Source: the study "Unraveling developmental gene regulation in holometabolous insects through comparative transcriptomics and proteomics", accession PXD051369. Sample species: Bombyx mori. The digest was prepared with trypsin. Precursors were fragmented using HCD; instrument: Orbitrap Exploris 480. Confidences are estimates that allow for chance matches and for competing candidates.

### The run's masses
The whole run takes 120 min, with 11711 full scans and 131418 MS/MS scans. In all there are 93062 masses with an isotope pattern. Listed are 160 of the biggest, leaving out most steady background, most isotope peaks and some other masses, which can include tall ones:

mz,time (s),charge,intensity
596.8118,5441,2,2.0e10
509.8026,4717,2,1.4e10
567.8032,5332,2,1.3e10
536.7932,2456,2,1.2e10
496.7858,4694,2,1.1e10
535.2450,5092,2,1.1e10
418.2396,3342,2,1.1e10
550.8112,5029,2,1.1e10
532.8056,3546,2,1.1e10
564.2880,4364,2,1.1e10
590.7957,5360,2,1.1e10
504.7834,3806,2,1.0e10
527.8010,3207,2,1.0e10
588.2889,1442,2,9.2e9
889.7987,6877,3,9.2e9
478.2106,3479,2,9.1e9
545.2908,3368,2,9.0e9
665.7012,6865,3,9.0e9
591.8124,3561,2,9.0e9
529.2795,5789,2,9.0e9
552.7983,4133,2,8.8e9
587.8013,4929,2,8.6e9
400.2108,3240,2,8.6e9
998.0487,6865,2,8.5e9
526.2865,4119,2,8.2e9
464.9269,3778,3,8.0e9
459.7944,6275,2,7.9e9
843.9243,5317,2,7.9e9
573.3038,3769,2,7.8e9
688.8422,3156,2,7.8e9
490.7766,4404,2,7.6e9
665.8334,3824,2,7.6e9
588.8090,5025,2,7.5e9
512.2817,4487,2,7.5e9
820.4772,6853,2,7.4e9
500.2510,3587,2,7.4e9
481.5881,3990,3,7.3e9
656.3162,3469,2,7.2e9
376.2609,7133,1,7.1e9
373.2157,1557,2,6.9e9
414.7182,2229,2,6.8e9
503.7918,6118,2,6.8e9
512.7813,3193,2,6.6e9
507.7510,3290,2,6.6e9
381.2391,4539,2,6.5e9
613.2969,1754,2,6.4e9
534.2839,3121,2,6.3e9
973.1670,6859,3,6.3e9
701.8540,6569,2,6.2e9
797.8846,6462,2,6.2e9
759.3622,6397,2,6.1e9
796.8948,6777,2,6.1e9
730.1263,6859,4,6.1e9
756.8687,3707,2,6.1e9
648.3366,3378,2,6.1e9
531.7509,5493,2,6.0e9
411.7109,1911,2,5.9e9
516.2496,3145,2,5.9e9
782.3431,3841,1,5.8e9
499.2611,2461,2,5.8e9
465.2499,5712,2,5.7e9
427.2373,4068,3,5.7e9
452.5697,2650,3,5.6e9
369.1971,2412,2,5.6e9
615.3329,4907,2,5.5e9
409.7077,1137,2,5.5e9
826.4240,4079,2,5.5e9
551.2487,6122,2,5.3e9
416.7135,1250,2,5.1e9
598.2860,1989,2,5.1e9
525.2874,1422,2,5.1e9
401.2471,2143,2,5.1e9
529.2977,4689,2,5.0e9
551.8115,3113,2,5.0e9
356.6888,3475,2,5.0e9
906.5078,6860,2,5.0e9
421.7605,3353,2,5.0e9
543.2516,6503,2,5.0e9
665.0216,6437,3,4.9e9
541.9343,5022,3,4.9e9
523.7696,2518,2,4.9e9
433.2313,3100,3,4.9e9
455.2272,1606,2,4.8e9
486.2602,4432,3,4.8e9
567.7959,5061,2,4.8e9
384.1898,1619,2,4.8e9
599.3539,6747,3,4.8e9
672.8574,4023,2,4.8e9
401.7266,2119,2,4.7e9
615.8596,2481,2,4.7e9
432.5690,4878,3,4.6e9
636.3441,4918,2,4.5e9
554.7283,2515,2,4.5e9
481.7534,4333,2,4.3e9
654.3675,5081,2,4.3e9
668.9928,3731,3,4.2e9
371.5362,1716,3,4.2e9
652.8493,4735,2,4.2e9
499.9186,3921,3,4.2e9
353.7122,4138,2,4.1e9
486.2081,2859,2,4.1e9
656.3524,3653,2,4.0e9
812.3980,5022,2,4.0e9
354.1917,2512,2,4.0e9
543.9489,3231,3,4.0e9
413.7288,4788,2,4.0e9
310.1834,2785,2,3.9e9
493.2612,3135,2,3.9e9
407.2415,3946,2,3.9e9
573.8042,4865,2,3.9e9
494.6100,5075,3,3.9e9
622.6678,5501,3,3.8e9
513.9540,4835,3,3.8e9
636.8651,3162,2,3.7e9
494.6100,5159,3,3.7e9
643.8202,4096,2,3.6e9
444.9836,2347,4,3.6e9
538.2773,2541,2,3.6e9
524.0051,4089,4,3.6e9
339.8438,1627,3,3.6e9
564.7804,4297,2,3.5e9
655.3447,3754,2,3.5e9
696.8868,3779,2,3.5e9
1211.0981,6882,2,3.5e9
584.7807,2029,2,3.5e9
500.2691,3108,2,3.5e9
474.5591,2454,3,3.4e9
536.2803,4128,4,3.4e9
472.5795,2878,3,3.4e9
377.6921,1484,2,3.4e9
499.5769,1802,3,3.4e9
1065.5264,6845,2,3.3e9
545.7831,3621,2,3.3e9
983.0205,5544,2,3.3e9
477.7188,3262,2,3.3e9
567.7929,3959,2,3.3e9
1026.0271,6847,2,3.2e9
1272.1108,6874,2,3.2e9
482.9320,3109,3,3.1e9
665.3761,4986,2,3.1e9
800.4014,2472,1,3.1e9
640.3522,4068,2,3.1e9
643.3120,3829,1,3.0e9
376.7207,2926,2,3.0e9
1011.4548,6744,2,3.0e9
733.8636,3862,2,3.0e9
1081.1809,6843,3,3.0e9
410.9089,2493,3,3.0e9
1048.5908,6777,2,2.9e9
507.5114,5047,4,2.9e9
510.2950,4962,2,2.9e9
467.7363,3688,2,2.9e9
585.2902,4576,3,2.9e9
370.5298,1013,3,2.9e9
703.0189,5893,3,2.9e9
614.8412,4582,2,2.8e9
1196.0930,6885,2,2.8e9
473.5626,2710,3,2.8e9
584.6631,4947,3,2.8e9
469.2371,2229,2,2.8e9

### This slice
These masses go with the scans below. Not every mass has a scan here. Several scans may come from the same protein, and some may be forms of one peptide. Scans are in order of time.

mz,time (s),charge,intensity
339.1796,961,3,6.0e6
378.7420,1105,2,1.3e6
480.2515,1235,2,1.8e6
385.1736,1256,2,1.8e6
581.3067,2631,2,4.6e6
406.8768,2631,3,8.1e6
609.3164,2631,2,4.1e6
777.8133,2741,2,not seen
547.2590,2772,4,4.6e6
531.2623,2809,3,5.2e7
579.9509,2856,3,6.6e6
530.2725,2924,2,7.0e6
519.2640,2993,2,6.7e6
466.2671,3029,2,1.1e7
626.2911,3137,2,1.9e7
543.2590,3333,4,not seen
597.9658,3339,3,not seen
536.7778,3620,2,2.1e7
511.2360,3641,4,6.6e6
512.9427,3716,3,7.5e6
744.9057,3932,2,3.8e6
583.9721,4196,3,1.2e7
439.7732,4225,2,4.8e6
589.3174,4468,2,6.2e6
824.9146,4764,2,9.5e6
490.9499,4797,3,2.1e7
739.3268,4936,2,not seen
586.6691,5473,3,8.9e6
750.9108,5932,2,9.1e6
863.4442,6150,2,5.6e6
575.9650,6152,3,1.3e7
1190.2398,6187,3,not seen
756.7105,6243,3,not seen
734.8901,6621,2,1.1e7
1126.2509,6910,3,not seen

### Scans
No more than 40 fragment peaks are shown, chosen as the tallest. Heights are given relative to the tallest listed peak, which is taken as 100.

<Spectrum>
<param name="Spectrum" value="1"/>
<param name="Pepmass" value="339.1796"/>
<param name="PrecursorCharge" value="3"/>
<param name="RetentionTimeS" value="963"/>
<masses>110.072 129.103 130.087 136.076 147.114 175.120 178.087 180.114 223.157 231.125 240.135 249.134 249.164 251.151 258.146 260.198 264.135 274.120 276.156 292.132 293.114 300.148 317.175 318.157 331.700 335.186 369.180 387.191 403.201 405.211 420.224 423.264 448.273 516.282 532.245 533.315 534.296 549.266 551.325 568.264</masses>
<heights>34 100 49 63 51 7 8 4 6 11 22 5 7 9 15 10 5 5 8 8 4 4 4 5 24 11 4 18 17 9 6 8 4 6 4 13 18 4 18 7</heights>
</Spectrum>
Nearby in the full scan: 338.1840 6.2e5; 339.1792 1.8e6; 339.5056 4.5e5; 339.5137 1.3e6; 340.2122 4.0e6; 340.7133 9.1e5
Call: no reliable match

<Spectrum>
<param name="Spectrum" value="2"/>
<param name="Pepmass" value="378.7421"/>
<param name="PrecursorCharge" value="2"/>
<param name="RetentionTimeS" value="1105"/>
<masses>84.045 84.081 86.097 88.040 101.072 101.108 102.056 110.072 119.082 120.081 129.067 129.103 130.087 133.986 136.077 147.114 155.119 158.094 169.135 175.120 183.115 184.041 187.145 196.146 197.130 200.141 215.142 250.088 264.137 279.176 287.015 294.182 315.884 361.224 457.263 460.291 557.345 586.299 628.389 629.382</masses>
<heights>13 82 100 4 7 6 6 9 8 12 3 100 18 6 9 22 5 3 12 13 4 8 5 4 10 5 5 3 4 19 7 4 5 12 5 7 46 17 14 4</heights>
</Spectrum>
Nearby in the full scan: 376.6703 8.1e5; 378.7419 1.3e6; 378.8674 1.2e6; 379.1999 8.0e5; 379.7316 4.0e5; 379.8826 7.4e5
Call: KAPVVSR - 0.99
Protein: Coatomer subunit gamma (copg1, Q9NKX3)
Fragment ions: 84.081 (imm K-17) | 557.345 (y5) | 279.176 (y5(2+)) | 175.120 (y1) | 361.224 (y3) | 460.291 (y4) | 101.108 (a1) | 200.141 (b2) | 183.115 (b2-17) | 158.094 (y1-17)

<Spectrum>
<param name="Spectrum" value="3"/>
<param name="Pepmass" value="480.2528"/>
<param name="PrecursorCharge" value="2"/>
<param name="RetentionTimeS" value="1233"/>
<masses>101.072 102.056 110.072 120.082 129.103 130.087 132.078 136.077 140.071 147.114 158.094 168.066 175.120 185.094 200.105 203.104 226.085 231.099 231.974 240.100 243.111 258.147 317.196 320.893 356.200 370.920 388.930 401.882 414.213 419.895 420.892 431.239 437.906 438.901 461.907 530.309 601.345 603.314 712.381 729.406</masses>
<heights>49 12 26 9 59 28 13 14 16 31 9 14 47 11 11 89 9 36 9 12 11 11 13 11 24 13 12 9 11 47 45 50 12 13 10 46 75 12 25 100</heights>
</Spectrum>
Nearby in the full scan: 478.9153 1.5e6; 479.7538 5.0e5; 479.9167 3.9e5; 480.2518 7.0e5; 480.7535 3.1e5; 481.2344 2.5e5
Call: TEQAVNAAR - 0.99
Protein: Multiprotein bridging factor 1 (692355, O17504)
Fragment ions: 729.406 (y7) | 203.104 (a2) | 601.345 (y6) | 431.239 (y4) | 101.072 (imm Q) | 175.120 (y1) | 530.309 (y5) | 231.099 (b2) | 712.381 (y7-17) | 317.196 (y3) | 102.056 (imm E) | 414.213 (y4-17) | 200.105 (internal QA) | 158.094 (y1-17)

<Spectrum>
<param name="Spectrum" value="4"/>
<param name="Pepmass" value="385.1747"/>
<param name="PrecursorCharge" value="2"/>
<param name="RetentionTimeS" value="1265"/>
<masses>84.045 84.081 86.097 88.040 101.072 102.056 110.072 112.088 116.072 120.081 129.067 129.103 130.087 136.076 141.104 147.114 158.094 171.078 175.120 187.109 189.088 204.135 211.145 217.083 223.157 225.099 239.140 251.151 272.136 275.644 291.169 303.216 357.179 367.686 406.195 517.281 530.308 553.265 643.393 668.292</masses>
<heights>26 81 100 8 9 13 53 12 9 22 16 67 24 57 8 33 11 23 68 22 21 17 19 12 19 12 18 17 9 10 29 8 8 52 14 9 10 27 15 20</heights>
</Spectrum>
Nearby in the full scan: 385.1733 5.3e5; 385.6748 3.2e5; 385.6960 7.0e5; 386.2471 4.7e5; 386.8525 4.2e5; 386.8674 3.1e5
Call: TDFDSGK - 0.99
Protein: Eukaryotic translation initiation factor 5A (eIF5A, Q4F863)
Fragment ions: 84.081 (imm K-17) | 129.103 (y1-18) | 147.114 (y1) | 291.169 (y3) | 553.265 (y5) | 130.087 (y1-17) | 187.109 (y2-17) | 120.081 (imm F) | 189.088 (a2) | 668.292 (y6) | 204.135 (y2) | 406.195 (y4) | 217.083 (b2) | 88.040 (imm D)

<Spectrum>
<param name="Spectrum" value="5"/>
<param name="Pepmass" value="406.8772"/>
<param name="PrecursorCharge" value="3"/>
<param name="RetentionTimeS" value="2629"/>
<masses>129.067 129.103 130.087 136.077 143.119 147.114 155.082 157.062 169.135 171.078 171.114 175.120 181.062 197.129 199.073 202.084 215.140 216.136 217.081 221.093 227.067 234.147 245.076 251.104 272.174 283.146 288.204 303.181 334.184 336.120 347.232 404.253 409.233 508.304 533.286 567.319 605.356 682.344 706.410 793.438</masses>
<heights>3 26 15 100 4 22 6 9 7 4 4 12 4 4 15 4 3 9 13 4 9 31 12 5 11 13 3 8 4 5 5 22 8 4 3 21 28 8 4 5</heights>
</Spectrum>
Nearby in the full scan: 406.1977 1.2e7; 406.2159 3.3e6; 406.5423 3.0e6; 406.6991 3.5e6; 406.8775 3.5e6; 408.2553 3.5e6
Call: YFNSTPVHPR with an M+1 precursor - 0.99
Protein: Coatomer subunit gamma (copg1, Q9NKX3)
Fragment ions: 136.077 (imm Y) | 605.356 (y5) | 283.146 (a2) | 175.120 (y1) | 272.174 (y2) | 409.233 (y3) | 303.181 (y5(2+)) | 169.135 (internal PV-28) | 793.438 (y7) | 706.410 (y6) | 202.084 (internal NS) | 508.304 (y4) | 197.129 (internal PV)

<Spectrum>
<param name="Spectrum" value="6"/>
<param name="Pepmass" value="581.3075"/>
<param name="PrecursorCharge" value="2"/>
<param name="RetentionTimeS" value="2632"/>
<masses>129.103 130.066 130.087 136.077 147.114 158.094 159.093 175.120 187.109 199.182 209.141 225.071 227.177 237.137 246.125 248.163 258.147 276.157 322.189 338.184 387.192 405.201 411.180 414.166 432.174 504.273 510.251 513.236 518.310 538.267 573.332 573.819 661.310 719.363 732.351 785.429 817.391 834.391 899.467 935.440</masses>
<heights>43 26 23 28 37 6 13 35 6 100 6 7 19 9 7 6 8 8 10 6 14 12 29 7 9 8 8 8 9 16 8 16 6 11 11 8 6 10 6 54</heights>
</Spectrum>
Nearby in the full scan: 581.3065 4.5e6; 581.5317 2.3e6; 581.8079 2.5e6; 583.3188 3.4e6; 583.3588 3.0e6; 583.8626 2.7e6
Call: LITDNTVEEK - 0.99
Protein: Chromatin-remodeling complex ATPase chain Iswi (101744798, A0A8R2C6U7)
Fragment ions: 199.182 (a2) | 935.440 (y8) | 129.103 (y1-18) | 147.114 (y1) | 130.087 (y1-17) | 227.177 (b2) | 387.192 (y3-18) | 405.201 (y3) | 719.363 (y6) | 834.391 (y7) | 432.174 (internal TDNT) | 258.147 (y2-18) | 504.273 (y4) | 276.157 (y2)

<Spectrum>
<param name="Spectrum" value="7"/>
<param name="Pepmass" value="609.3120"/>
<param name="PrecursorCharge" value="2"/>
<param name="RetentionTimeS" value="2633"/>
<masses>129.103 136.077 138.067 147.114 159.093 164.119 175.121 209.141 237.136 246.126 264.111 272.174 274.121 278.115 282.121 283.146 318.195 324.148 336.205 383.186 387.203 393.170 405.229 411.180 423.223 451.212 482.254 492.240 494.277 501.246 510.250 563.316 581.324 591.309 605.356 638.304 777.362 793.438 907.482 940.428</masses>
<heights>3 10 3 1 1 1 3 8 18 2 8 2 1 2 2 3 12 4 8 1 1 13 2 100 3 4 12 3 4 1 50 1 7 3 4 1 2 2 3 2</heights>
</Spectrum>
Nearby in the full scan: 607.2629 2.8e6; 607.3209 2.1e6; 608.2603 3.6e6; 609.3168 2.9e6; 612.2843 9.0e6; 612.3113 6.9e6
Call: YFNSTPVHPR - 0.90
Protein: Coatomer subunit gamma (copg1, Q9NKX3)
Fragment ions: 136.077 (imm Y) | 605.356 (y5) | 283.146 (a2) | 907.482 (y8) | 175.121 (y1) | 793.438 (y7) | 272.174 (y2)

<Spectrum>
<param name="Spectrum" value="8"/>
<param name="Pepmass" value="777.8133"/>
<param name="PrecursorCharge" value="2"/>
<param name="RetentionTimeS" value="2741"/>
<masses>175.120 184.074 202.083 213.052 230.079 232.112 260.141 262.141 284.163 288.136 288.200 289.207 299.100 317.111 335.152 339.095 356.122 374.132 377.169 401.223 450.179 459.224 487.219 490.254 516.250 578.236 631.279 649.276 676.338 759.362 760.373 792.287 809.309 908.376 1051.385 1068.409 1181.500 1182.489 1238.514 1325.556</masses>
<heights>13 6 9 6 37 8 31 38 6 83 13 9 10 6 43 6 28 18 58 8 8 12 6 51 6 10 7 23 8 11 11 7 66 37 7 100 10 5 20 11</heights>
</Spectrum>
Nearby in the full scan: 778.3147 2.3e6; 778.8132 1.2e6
Call: NDSGIC[+57.0215]VC[+57.0215]AQDC[+57.0215]R - 0.75
Fragment ions: 1068.409 (y8) | 809.309 (y6) | 335.152 (y2) | 230.079 (b2) | 908.376 (y7) | 356.122 (b4-18) | 649.276 (y5) | 1238.514 (y10) | 374.132 (b4) | 175.120 (y1) | 459.224 (a5) | 1325.556 (y11) | 1181.500 (y9) | 299.100 (b3-18) | 578.236 (y4) | 202.083 (a2) | 450.179 (y3) | 1051.385 (y8-17) | 792.287 (y6-17) | 317.111 (b3) | 213.052 (b2-17) | 487.219 (b5)

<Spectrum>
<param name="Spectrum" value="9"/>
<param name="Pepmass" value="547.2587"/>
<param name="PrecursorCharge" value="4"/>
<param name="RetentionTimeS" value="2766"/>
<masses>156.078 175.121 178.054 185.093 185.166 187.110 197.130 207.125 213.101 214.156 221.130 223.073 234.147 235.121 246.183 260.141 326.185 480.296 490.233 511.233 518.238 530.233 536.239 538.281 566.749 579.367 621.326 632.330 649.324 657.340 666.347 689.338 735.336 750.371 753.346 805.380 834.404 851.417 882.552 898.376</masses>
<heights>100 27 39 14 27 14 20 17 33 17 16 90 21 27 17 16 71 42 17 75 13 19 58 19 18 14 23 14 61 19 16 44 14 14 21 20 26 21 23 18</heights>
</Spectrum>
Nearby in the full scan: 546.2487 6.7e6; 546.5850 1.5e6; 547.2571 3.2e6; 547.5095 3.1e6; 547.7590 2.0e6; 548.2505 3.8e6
Call: KYEDIC[+57.0215]PSTHNM[+15.9949]DVPHVK - 0.90
Protein: Eukaryotic translation initiation factor 5A (eIF5A, Q4F863)
Fragment ions: 649.324 (b5) | 536.239 (b4) | 689.338 (y12(2+)) | 480.296 (y4) | 621.326 (a5) | 657.340 (y12-64(2+)) | 246.183 (y2) | 579.367 (y5)

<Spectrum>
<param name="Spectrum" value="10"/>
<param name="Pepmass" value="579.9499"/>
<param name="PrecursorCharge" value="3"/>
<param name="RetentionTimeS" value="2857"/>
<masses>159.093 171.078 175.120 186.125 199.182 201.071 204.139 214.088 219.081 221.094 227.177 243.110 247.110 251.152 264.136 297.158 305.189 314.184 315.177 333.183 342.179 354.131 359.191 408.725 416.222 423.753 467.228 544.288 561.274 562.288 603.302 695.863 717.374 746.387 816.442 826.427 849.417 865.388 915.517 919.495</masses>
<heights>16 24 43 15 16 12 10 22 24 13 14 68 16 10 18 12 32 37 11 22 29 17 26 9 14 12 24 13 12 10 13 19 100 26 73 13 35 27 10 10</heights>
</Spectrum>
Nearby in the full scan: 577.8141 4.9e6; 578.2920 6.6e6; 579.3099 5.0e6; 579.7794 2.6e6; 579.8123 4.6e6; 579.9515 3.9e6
Call: DMTGKDDEYRPAAIR - 0.90
Protein: Coatomer subunit gamma (copg1, Q9NKX3)
Fragment ions: 175.120 (y1) | 746.387 (y13(2+)) | 219.081 (a2) | 695.863 (y12(2+)) | 603.302 (y10(2+)) | 423.753 (y7(2+))
Further peaks fit a co-eluting peptide: AGNVVHLYER (2+, m/z 579.31): 243.110 (b3) | 342.179 (b4) | 467.228 (y3) | 717.374 (y5) | 816.442 (y6) | 915.517 (y7)

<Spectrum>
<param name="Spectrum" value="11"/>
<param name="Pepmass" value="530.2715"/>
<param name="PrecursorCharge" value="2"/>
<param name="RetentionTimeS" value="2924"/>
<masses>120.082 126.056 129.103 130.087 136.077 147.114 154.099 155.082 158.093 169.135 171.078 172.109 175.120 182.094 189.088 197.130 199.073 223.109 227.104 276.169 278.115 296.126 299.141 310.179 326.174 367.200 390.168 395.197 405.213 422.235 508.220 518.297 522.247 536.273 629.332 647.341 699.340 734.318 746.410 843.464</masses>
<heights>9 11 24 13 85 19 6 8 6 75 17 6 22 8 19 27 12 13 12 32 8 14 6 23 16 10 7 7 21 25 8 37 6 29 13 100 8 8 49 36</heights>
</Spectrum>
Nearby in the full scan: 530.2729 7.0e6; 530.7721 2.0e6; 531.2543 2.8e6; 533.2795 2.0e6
Call: ESPVEIETR - 0.99
Protein: Coatomer subunit gamma (copg1, Q9NKX3)
Fragment ions: 647.341 (y5) | 169.135 (internal PV-28) | 746.410 (y6) | 518.297 (y4) | 843.464 (y7) | 276.169 (y2) | 197.130 (internal PV) | 422.235 (y7(2+)) | 175.120 (y1) | 405.213 (y3) | 189.088 (a2) | 326.174 (internal PVE) | 296.126 (b3-18) | 629.332 (y5-18) | 199.073 (b2-18) | 395.197 (b4-18) | 158.093 (y1-17)

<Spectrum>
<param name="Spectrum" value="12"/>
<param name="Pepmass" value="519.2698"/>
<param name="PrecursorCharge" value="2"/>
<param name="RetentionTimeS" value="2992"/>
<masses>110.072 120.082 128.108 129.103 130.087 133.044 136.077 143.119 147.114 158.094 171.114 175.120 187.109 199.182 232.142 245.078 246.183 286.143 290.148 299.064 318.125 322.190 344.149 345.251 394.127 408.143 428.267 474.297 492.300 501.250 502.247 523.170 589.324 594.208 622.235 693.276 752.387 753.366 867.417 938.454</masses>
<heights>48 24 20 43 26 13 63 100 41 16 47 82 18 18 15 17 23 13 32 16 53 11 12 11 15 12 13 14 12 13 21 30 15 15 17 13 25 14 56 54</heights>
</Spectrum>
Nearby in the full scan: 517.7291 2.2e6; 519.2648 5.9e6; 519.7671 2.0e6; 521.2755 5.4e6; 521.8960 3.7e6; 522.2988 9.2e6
Call: VADYDEVVK - 0.90
Protein: Rhodanese domain-containing protein (A0A8R1WN73)
Fragment ions: 143.119 (a2) | 136.077 (imm Y) | 867.417 (y7) | 938.454 (y8) | 171.114 (b2) | 129.103 (y1-18) | 147.114 (y1) | 523.170 (internal DYDE) | 130.087 (y1-17) | 752.387 (y6) | 246.183 (y2) | 245.078 (internal DE) | 589.324 (y5) | 394.127 (internal DYD) | 474.297 (y4) | 693.276 (b6) | 286.143 (b3) | 344.149 (internal DEV) | 408.143 (internal YDE) | 345.251 (y3)

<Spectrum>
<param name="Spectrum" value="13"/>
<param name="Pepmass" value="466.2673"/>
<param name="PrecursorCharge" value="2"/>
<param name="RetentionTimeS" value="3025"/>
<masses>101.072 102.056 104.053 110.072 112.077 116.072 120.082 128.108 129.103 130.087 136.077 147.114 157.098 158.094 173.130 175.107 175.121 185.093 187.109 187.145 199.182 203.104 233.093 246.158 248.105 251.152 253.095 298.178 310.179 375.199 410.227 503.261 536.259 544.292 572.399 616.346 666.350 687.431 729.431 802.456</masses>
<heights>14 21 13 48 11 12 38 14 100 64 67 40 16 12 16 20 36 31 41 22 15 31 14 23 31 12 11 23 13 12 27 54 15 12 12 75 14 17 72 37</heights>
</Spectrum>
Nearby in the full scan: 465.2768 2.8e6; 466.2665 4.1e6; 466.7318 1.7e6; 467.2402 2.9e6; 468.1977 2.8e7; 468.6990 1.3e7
Call: TTLLQEAR - 0.99
Protein: Coatomer subunit gamma (copg1, Q9NKX3)
Fragment ions: 616.346 (y5) | 729.431 (y6) | 503.261 (y4) | 175.121 (y1) | 203.104 (b2) | 185.093 (b2-18) | 246.158 (y2) | 298.178 (b3-18) | 102.056 (imm E) | 175.107 (a2) | 101.072 (imm Q) | 375.199 (y3) | 158.094 (y1-17)

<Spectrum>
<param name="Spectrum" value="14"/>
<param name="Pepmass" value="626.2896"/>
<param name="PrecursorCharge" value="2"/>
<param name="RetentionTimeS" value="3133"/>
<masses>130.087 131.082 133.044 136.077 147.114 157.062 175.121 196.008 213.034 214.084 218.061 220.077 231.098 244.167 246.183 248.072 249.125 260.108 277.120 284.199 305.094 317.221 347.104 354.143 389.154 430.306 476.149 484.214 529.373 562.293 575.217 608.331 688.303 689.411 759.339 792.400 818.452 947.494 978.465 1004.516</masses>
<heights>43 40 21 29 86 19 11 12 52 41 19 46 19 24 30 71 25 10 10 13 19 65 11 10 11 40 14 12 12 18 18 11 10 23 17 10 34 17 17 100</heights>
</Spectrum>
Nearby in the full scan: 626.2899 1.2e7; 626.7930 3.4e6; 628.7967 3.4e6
Call: SC[+57.0215]GEEC[+57.0215]VIAVK - 0.99
Protein: Eukaryotic translation initiation factor 5A (eIF5A, Q4F863)
Fragment ions: 1004.516 (y9) | 147.114 (y1) | 248.072 (b2) | 317.221 (y3) | 220.077 (a2) | 130.087 (y1-17) | 430.306 (y4) | 818.452 (y7) | 246.183 (y2) | 689.411 (y6) | 133.044 (imm C(cam)) | 218.061 (internal C[+57.0215]G) | 305.094 (b3) | 947.494 (y8) | 476.149 (internal C[+57.0215]GEE) | 284.199 (internal VIA) | 529.373 (y5) | 347.104 (internal C[+57.0215]GE) | 389.154 (internal EC[+57.0215]V) | 260.108 (internal C[+57.0215]V)

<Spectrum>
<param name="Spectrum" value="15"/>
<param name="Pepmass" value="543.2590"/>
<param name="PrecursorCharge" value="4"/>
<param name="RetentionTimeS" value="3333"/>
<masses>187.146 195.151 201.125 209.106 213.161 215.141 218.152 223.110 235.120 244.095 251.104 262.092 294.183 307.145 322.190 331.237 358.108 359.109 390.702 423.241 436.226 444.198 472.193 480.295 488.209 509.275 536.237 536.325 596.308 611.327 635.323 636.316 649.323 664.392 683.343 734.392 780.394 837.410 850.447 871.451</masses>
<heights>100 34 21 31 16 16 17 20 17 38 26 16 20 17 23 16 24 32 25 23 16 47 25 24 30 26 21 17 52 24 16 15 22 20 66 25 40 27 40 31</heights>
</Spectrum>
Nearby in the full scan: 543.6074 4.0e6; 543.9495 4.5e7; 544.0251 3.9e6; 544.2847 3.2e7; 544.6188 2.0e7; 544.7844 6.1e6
Relative to scan 9, this peptide measures about 16.00 Da lighter. Shared peaks include scan 9's b4, b5 and y4.
Call: KYEDIC[+57.0215]PSTHNMDVPHVK - 0.60
Protein: Eukaryotic translation initiation factor 5A (eIF5A, Q4F863), if the peptide is right
Fragment ions: 488.209 (b8-18(2+)) | 480.295 (y4) | 649.323 (b5) | 536.237 (b4)
Further peaks fit a co-eluting peptide: TLAHLQEGPSSGSAFK (3+, m/z 543.95): 215.141 (b2) | 294.183 (y2) | 509.275 (y5) | 596.308 (y6) | 837.410 (y9) | 850.447 (b8)

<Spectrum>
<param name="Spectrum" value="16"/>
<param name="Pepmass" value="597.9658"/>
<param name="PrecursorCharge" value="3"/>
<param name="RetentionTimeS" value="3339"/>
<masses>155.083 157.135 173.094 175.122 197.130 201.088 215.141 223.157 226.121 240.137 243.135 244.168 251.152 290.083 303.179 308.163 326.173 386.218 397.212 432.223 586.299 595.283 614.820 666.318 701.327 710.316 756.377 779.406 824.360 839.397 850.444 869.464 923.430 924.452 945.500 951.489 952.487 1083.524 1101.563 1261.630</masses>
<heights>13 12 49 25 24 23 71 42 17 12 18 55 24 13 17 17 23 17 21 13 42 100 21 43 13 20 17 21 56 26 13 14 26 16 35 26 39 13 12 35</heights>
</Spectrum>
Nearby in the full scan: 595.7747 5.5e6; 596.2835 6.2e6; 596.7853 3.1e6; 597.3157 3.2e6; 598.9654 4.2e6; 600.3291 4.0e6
Call: IC[+57.0215]EKPQIVNDYEAGR - 0.98
Protein: Multiprotein bridging factor 1 (692355, O17504)
Fragment ions: 595.283 (y5) | 824.360 (y7) | 1261.630 (y11) | 923.430 (y8) | 175.122 (y1) | 710.316 (y6) | 756.377 (b6) | 303.179 (y3) | 869.464 (b7) | 432.223 (y4)

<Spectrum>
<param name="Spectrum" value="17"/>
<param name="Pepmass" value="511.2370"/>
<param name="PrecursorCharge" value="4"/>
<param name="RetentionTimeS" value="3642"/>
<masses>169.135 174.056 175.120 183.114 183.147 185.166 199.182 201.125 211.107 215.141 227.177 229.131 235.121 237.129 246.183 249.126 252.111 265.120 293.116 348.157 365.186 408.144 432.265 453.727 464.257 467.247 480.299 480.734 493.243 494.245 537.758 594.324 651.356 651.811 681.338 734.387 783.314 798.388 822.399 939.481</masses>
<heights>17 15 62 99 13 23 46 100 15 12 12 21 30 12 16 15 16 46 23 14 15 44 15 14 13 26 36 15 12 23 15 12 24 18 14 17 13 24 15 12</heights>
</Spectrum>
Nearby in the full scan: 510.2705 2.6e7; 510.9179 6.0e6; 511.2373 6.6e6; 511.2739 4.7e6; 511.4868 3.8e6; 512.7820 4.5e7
Call: YEDIC[+57.0215]PSTHNMDVPHVK - 0.90
Protein: Eukaryotic translation initiation factor 5A (eIF5A, Q4F863)
Fragment ions: 265.120 (a2) | 408.144 (b3) | 480.299 (y4) | 293.116 (b2) | 246.183 (y2) | 681.338 (y12(2+)) | 939.481 (y8)

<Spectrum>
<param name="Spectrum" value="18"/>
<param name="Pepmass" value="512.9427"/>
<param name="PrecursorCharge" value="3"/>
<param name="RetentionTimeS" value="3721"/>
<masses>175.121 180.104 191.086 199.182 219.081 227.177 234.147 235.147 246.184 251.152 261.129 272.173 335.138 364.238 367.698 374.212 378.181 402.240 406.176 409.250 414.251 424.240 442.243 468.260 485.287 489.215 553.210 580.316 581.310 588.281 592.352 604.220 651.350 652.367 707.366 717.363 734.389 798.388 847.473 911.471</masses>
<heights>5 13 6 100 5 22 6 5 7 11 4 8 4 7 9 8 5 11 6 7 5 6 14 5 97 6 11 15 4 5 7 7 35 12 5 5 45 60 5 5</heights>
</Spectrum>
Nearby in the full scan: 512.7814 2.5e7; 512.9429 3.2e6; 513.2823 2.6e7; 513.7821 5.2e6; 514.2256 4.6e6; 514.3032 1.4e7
Call: no peptide assigned

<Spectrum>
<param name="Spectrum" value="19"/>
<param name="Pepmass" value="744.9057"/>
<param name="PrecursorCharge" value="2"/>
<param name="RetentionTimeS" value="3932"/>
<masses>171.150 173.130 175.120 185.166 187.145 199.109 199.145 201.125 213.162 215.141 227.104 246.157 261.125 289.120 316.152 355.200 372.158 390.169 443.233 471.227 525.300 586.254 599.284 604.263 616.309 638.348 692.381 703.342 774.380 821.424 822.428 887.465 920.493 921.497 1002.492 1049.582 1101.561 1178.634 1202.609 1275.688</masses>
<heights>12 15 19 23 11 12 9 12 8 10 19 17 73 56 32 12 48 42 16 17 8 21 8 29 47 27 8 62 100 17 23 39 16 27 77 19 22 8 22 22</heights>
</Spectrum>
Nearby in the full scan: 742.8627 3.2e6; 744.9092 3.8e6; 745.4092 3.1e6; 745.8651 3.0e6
Call: LTPEKVEMATLTR - 0.90
Protein: Proteasome subunit alpha type (A0A8R2M533)
Fragment ions: 175.120 (y1) | 821.424 (y7) | 920.493 (y8) | 187.145 (a2) | 215.141 (b2) | 692.381 (y6)

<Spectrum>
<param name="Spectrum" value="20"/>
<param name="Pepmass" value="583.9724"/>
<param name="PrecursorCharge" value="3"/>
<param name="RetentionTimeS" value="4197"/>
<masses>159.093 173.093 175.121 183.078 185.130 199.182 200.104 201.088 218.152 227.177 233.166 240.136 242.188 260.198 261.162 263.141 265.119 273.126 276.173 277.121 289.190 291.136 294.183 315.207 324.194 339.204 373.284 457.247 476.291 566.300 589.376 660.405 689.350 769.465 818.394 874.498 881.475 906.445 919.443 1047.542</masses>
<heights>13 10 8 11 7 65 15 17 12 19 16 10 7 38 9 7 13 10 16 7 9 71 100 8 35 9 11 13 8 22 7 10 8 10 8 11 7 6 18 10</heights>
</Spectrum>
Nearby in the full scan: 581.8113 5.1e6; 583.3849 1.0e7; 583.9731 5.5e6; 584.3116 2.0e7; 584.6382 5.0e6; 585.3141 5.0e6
Call: LIAEFEKTEAEAEAAK - 0.90
Protein: Proteasome subunit alpha type (A0A8R2M533)
Fragment ions: 199.182 (a2) | 227.177 (b2) | 919.443 (y9) | 218.152 (y2) | 1047.542 (y10) | 289.190 (y3) | 689.350 (y7) | 818.394 (y8)

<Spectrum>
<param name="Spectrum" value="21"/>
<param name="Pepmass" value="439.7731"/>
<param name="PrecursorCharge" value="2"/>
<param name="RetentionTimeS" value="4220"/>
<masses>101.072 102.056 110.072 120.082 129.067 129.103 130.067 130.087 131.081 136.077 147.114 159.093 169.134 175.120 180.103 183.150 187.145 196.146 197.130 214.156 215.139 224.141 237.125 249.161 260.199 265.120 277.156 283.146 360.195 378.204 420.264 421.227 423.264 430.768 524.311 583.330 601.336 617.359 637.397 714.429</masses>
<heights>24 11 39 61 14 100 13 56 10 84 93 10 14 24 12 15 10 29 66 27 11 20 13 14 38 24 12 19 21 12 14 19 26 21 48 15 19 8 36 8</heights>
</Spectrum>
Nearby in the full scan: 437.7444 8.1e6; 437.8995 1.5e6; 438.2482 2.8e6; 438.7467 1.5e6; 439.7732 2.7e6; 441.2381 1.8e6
Call: QLLTYIK - 0.99
Protein: COP9 signalosome complex subunit 2 (101740323, A0A8R2DLF5)
Fragment ions: 129.103 (y1-18) | 147.114 (y1) | 136.077 (imm Y) | 197.130 (internal LT-18) | 130.087 (y1-17) | 524.311 (y4) | 260.199 (y2) | 637.397 (y5) | 214.156 (a2) | 423.264 (y3) | 265.120 (internal TY) | 101.072 (a1) | 360.195 (internal LTY-18) | 430.768 (parent-18(2+)) | 224.141 (b2-18) | 601.336 (b5-18) | 249.161 (internal YI-28) | 237.125 (internal TY-28) | 378.204 (internal LTY) | 277.156 (internal YI) | 215.139 (internal LT) | 187.145 (internal LT-28) | 714.429 (b6-18)

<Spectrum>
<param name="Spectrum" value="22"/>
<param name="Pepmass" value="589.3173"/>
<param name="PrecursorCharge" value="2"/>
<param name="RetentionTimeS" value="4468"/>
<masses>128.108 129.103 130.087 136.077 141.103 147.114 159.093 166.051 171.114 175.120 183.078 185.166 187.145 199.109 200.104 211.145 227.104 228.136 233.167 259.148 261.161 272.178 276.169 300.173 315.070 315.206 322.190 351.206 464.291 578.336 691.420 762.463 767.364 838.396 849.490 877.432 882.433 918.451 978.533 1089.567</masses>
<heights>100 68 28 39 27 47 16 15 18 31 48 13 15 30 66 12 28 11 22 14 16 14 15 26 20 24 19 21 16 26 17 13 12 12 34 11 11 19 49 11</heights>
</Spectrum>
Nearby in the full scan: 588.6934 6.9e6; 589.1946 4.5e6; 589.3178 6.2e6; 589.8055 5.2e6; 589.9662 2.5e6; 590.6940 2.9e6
Call: AQESAINLGFK - 0.99
Protein: Rhodanese domain-containing protein (A0A8R1WN73)
Fragment ions: 129.103 (y1-18) | 200.104 (b2) | 978.533 (y9) | 183.078 (b2-17) | 147.114 (y1) | 849.490 (y8) | 130.087 (y1-17) | 578.336 (y5) | 351.206 (y3) | 691.420 (y6) | 464.291 (y4) | 762.463 (y7) | 1089.567 (y10-17)

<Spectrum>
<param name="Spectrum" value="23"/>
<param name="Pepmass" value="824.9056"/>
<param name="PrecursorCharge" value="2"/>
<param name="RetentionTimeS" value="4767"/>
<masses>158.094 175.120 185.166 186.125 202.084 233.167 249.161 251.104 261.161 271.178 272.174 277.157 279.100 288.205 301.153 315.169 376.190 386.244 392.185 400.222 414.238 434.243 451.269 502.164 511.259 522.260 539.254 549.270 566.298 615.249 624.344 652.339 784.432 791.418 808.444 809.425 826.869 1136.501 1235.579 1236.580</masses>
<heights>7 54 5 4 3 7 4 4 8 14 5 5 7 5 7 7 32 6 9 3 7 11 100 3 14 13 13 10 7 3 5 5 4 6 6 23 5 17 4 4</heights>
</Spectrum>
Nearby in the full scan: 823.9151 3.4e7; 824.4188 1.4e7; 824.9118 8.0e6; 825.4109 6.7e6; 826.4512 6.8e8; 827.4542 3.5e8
Call: ISNVVPC[+57.0215]DELPYDK - 0.90
Protein: Coatomer subunit gamma (copg1, Q9NKX3)
Fragment ions: 1136.501 (y9) | 522.260 (y4) | 315.169 (b3) | 414.238 (b4) | 386.244 (a4) | 1236.580 (y10 iso1) | 1235.579 (y10)

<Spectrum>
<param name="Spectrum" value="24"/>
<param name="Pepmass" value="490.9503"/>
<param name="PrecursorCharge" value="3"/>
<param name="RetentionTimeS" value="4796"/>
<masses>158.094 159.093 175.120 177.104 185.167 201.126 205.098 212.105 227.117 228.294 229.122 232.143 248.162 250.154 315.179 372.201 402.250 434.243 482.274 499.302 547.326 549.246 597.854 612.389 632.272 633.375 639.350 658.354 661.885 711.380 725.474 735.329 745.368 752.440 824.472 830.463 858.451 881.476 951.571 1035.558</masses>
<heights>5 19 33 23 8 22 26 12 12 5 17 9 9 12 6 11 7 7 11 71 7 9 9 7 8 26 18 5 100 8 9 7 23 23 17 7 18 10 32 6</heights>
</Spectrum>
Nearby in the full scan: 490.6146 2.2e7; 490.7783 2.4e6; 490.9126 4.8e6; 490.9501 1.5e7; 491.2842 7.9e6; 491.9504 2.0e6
Call: FGASRPELLPNIR with an M+1 precursor - 0.99
Protein: Coatomer subunit gamma (copg1, Q9NKX3)
Fragment ions: 661.885 (y12(2+)) | 499.302 (y4) | 175.120 (y1) | 951.571 (y8) | 633.375 (y11(2+)) | 205.098 (b2) | 177.104 (a2) | 745.368 (b7) | 858.451 (b8) | 250.154 (y4(2+)) | 212.105 (internal PN) | 372.201 (internal GASR) | 482.274 (y4-17) | 597.854 (y10(2+)) | 725.474 (y6) | 402.250 (y3) | 612.389 (y5) | 830.463 (a8) | 315.179 (internal ASR) | 158.094 (y1-17)

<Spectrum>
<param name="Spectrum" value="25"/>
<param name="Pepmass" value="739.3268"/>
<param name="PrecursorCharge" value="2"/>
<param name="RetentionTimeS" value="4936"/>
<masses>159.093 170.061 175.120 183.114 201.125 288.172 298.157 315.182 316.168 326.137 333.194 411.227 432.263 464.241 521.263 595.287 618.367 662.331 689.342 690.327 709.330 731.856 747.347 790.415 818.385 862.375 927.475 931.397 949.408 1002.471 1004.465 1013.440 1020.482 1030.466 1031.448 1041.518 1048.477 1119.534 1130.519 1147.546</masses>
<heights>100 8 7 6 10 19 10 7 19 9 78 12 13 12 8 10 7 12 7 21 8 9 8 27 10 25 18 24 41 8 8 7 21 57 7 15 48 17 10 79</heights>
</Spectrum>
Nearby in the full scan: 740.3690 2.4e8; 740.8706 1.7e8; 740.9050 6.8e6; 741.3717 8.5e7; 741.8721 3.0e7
Call: AATDDWEQAWER - 0.90
Protein: Coatomer subunit gamma (copg1, Q9NKX3)
Fragment ions: 159.093 (imm W) | 818.385 (y6) | 1004.465 (y7) | 689.342 (y5) | 175.120 (y1)

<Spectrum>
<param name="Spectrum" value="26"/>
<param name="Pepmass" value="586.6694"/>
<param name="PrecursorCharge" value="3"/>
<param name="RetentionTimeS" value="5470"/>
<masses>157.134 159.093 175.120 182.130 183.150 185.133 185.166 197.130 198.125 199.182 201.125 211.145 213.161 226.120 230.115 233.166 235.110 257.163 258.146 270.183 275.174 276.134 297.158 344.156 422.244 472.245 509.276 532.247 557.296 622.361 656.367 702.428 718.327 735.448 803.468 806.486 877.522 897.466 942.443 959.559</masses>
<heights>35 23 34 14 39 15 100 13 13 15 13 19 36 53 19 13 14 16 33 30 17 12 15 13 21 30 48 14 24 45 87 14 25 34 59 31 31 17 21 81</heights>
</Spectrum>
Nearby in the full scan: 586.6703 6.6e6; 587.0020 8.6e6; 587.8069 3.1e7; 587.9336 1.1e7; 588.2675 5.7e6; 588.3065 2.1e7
Call: ALKEDVPQAALLSFQK - 0.99
Protein: COP9 signalosome complex subunit 2 (101740323, A0A8R2DLF5)
Fragment ions: 656.367 (b6) | 509.276 (y4) | 622.361 (y5) | 157.134 (a2) | 735.448 (y6) | 258.146 (y2-17) | 806.486 (y7) | 877.522 (y8) | 472.245 (internal KEDV) | 557.296 (b5) | 422.244 (y3) | 275.174 (y2) | 257.163 (y2-18) | 185.133 (b2) | 297.158 (internal PQA)

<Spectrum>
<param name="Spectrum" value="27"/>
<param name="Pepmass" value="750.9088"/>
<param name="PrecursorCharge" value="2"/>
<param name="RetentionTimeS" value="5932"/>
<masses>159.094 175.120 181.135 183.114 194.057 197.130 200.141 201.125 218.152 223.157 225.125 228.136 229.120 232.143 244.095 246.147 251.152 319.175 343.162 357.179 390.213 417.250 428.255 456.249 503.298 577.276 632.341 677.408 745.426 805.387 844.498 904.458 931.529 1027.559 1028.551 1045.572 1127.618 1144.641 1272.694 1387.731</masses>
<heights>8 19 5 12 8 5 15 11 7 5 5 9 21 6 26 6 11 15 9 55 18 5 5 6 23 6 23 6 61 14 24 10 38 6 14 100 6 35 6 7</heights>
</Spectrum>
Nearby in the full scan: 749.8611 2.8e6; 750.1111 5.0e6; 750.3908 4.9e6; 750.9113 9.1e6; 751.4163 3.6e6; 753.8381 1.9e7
Call: IDQVNSVLELASGR - 0.99
Protein: COP9 signalosome complex subunit 2 (101740323, A0A8R2DLF5)
Fragment ions: 1045.572 (y10) | 745.426 (y7) | 357.179 (b3) | 931.529 (y9) | 1144.641 (y11) | 244.095 (internal DQ) | 844.498 (y8) | 632.341 (y6) | 503.298 (y5) | 229.120 (b2) | 175.120 (y1) | 390.213 (y4) | 319.175 (y3) | 200.141 (internal QV-28) | 1028.551 (y10-17) | 201.125 (a2) | 228.136 (internal QV) | 343.162 (internal DQV) | 1387.731 (y13) | 456.249 (b4) | 232.143 (y2) | 1027.559 (y10-18) | 1127.618 (y11-17) | 1272.694 (y12) | 428.255 (a4)

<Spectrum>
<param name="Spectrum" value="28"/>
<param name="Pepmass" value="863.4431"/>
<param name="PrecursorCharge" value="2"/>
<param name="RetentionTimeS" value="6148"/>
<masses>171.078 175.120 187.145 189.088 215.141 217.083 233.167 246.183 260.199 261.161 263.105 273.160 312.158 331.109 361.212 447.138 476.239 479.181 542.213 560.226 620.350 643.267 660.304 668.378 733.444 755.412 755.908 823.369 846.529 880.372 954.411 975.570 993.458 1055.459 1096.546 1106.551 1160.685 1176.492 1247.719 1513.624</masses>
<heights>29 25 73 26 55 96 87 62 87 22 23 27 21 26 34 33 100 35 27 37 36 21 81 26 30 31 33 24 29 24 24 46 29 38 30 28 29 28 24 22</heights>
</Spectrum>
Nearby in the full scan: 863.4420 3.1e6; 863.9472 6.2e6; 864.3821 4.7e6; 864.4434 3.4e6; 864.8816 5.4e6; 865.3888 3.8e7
Relative to scan 4, the neutral mass is about 956.54 Da heavier. Recurring here: that scan's b2. Shifted by that mass: that scan's y2 to 1160.685 (y10 here), y3 to 1247.719 (y11 here).
Call: TDFDSGKELLC[+57.0215]TVLK - 0.99
Protein: Eukaryotic translation initiation factor 5A (eIF5A, Q4F863)
Fragment ions: 217.083 (b2) | 260.199 (y2) | 975.570 (y8) | 620.350 (y5) | 479.181 (b4) | 755.908 (y13(2+) iso1) | 755.412 (y13(2+)) | 733.444 (y6) | 846.529 (y7) | 993.458 (b9) | 1160.685 (y10) | 1106.551 (b10) | 273.160 (internal SGK) | 189.088 (a2) | 1247.719 (y11) | 880.372 (b8)

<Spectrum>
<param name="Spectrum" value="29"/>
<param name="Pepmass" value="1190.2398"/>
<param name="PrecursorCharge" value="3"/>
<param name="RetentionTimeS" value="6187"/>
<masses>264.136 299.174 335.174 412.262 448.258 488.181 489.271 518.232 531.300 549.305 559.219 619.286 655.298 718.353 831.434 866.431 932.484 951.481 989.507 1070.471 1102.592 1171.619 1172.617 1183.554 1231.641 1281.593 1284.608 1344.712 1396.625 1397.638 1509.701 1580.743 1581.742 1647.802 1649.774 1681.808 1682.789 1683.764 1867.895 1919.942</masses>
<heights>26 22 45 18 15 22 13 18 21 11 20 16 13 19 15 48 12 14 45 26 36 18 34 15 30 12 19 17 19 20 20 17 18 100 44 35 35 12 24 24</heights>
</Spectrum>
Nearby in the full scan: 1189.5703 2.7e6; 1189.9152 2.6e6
Call: unassigned

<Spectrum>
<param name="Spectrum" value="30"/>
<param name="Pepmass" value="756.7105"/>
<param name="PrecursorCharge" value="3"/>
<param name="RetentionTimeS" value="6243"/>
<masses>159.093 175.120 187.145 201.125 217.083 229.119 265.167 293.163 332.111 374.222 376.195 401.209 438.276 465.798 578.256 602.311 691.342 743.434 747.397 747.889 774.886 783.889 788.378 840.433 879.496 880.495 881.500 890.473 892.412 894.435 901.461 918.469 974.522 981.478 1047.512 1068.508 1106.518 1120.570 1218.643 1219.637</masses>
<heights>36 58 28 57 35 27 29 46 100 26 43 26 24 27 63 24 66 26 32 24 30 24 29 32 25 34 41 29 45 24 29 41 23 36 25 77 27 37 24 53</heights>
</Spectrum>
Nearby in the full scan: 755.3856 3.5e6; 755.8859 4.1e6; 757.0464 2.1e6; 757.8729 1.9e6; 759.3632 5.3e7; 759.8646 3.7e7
Call: HPNAVAAC[+57.0215]AVDLENLISDSNR with an M+2 precursor - 0.90
Protein: Coatomer subunit gamma (copg1, Q9NKX3)
Fragment ions: 691.342 (y6) | 578.256 (y5) | 175.120 (y1) | 892.412 (b9) | 376.195 (y3) | 918.469 (y8) | 788.378 (b15(2+)) | 1106.518 (b11) | 1047.512 (y9)

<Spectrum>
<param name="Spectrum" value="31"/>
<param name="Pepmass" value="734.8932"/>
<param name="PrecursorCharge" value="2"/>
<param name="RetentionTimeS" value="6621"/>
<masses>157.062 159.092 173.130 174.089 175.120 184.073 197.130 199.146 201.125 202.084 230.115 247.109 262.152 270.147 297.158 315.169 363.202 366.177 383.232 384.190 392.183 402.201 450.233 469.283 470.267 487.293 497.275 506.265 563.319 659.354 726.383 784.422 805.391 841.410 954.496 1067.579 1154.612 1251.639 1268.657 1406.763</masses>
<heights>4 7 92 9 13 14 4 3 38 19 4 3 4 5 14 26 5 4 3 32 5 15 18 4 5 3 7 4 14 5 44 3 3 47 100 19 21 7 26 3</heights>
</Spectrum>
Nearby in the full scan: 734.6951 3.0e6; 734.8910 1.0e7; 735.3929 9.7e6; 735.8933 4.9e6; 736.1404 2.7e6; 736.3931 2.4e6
Call: SINSILDYISTSR - 0.99
Protein: COP9 signalosome complex subunit 2 (101740323, A0A8R2DLF5)
Fragment ions: 954.496 (y8) | 173.130 (a2) | 841.410 (y7) | 726.383 (y6) | 201.125 (b2) | 384.190 (b4-18) | 1268.657 (y11) | 315.169 (b3) | 1154.612 (y10) | 202.084 (internal NS) | 1067.579 (y9) | 450.233 (y4) | 402.201 (b4) | 184.073 (internal NS-18) | 297.158 (b3-18) | 563.319 (y5) | 175.120 (y1) | 174.089 (internal NS-28) | 1251.639 (y11-17) | 497.275 (b5-18) | 363.202 (y3) | 392.183 (internal LDY) | 262.152 (y2)

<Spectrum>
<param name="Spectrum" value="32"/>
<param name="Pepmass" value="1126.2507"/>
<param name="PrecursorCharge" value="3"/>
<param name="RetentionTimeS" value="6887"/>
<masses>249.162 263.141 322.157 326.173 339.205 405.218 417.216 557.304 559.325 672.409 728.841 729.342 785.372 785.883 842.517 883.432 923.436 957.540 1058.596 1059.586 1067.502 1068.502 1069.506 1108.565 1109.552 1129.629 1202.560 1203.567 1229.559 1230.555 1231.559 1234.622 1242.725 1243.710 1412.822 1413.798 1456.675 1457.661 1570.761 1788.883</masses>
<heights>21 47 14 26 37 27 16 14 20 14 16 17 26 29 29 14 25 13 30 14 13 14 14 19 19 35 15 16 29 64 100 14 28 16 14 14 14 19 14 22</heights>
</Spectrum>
Call: LYQVEYAMEAISHAGTSLGILATDGILLAAER - 0.90
Protein: Proteasome subunit alpha type (A0A8R2M533)
Fragment ions: 1129.629 (y11) | 1058.596 (y10) | 842.517 (y8) | 1242.725 (y12) | 405.218 (b3) | 249.162 (a2) | 559.325 (y5) | 672.409 (y6) | 1412.822 (y14) | 957.540 (y9)

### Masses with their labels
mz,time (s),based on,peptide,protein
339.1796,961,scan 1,no label,-
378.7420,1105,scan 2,KAPVVSR,copg1
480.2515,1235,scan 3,TEQAVNAAR,Multiprotein bridging factor 1 (O17504)
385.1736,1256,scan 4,TDFDSGK,eIF5A
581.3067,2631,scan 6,LITDNTVEEK,Chromatin-remodeling complex ATPase chain Iswi (A0A8R2C6U7)
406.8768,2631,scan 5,YFNSTPVHPR with an M+1 precursor,copg1
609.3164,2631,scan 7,YFNSTPVHPR,copg1
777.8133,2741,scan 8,NDSGIC[+57.0215]VC[+57.0215]AQDC[+57.0215]R (uncertain),-
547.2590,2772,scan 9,KYEDIC[+57.0215]PSTHNM[+15.9949]DVPHVK,eIF5A
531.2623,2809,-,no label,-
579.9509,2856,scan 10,DMTGKDDEYRPAAIR,copg1
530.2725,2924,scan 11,ESPVEIETR,copg1
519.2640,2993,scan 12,VADYDEVVK,Rhodanese domain-containing protein (A0A8R1WN73)
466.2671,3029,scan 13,TTLLQEAR,copg1
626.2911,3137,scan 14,SC[+57.0215]GEEC[+57.0215]VIAVK,eIF5A
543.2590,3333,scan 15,KYEDIC[+57.0215]PSTHNMDVPHVK (uncertain),"eIF5A, if the peptide is right"
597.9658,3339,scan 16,IC[+57.0215]EKPQIVNDYEAGR,Multiprotein bridging factor 1 (O17504)
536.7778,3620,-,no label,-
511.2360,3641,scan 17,YEDIC[+57.0215]PSTHNMDVPHVK,eIF5A
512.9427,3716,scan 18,no label,-
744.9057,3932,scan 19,LTPEKVEMATLTR,Proteasome subunit alpha type (A0A8R2M533)
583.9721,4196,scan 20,LIAEFEKTEAEAEAAK,Proteasome subunit alpha type (A0A8R2M533)
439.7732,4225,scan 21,QLLTYIK,COP9 signalosome complex subunit 2 (A0A8R2DLF5)
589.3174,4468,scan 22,AQESAINLGFK,Rhodanese domain-containing protein (A0A8R1WN73)
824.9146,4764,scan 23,ISNVVPC[+57.0215]DELPYDK,copg1
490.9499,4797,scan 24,FGASRPELLPNIR with an M+1 precursor,copg1
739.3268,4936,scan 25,AATDDWEQAWER,copg1
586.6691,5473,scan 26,ALKEDVPQAALLSFQK,COP9 signalosome complex subunit 2 (A0A8R2DLF5)
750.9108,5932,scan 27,IDQVNSVLELASGR,COP9 signalosome complex subunit 2 (A0A8R2DLF5)
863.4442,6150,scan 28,TDFDSGKELLC[+57.0215]TVLK,eIF5A
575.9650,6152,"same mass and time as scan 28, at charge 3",TDFDSGKELLC[+57.0215]TVLK,eIF5A
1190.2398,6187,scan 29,no label,-
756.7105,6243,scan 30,HPNAVAAC[+57.0215]AVDLENLISDSNR with an M+2 precursor,copg1
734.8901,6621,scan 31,SINSILDYISTSR,COP9 signalosome complex subunit 2 (A0A8R2DLF5)
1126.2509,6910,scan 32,LYQVEYAMEAISHAGTSLGILATDGILLAAER,Proteasome subunit alpha type (A0A8R2M533)

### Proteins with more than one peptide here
- Scans 2, 5, 7, 10, 11, 13, 23, 24, 25 and 30: 9 peptides of Coatomer subunit gamma (copg1, Q9NKX3). These scans cover residues 21-38, 108-122, 313-333, 493-505, 586-601, 680-693 and 759-770 of its 861 residues.
- Scans 3 and 16: 2 peptides of Multiprotein bridging factor 1 (692355, O17504). These scans cover residues 22-30 and 97-111 of its 146 residues.
- Scans 4, 9, 14, 17 and 28: 5 peptides of Eukaryotic translation initiation factor 5A (eIF5A, Q4F863). These scans cover residues 70-87 and 128-153 of its 160 residues. Scan 15 may belong here too.
- Scans 12 and 22: 2 peptides of Rhodanese domain-containing protein (A0A8R1WN73). These scans cover residues 61-69 and 144-154 of its 171 residues.
- Scans 19, 20 and 32: 3 peptides of Proteasome subunit alpha type (A0A8R2M533). These scans cover residues 18-49, 206-218 and 236-251 of its 257 residues.
- Scans 21, 26, 27 and 31: 4 peptides of COP9 signalosome complex subunit 2 (101740323, A0A8R2DLF5). These scans cover residues 44-59, 98-104, 115-127 and 406-419 of its 447 residues.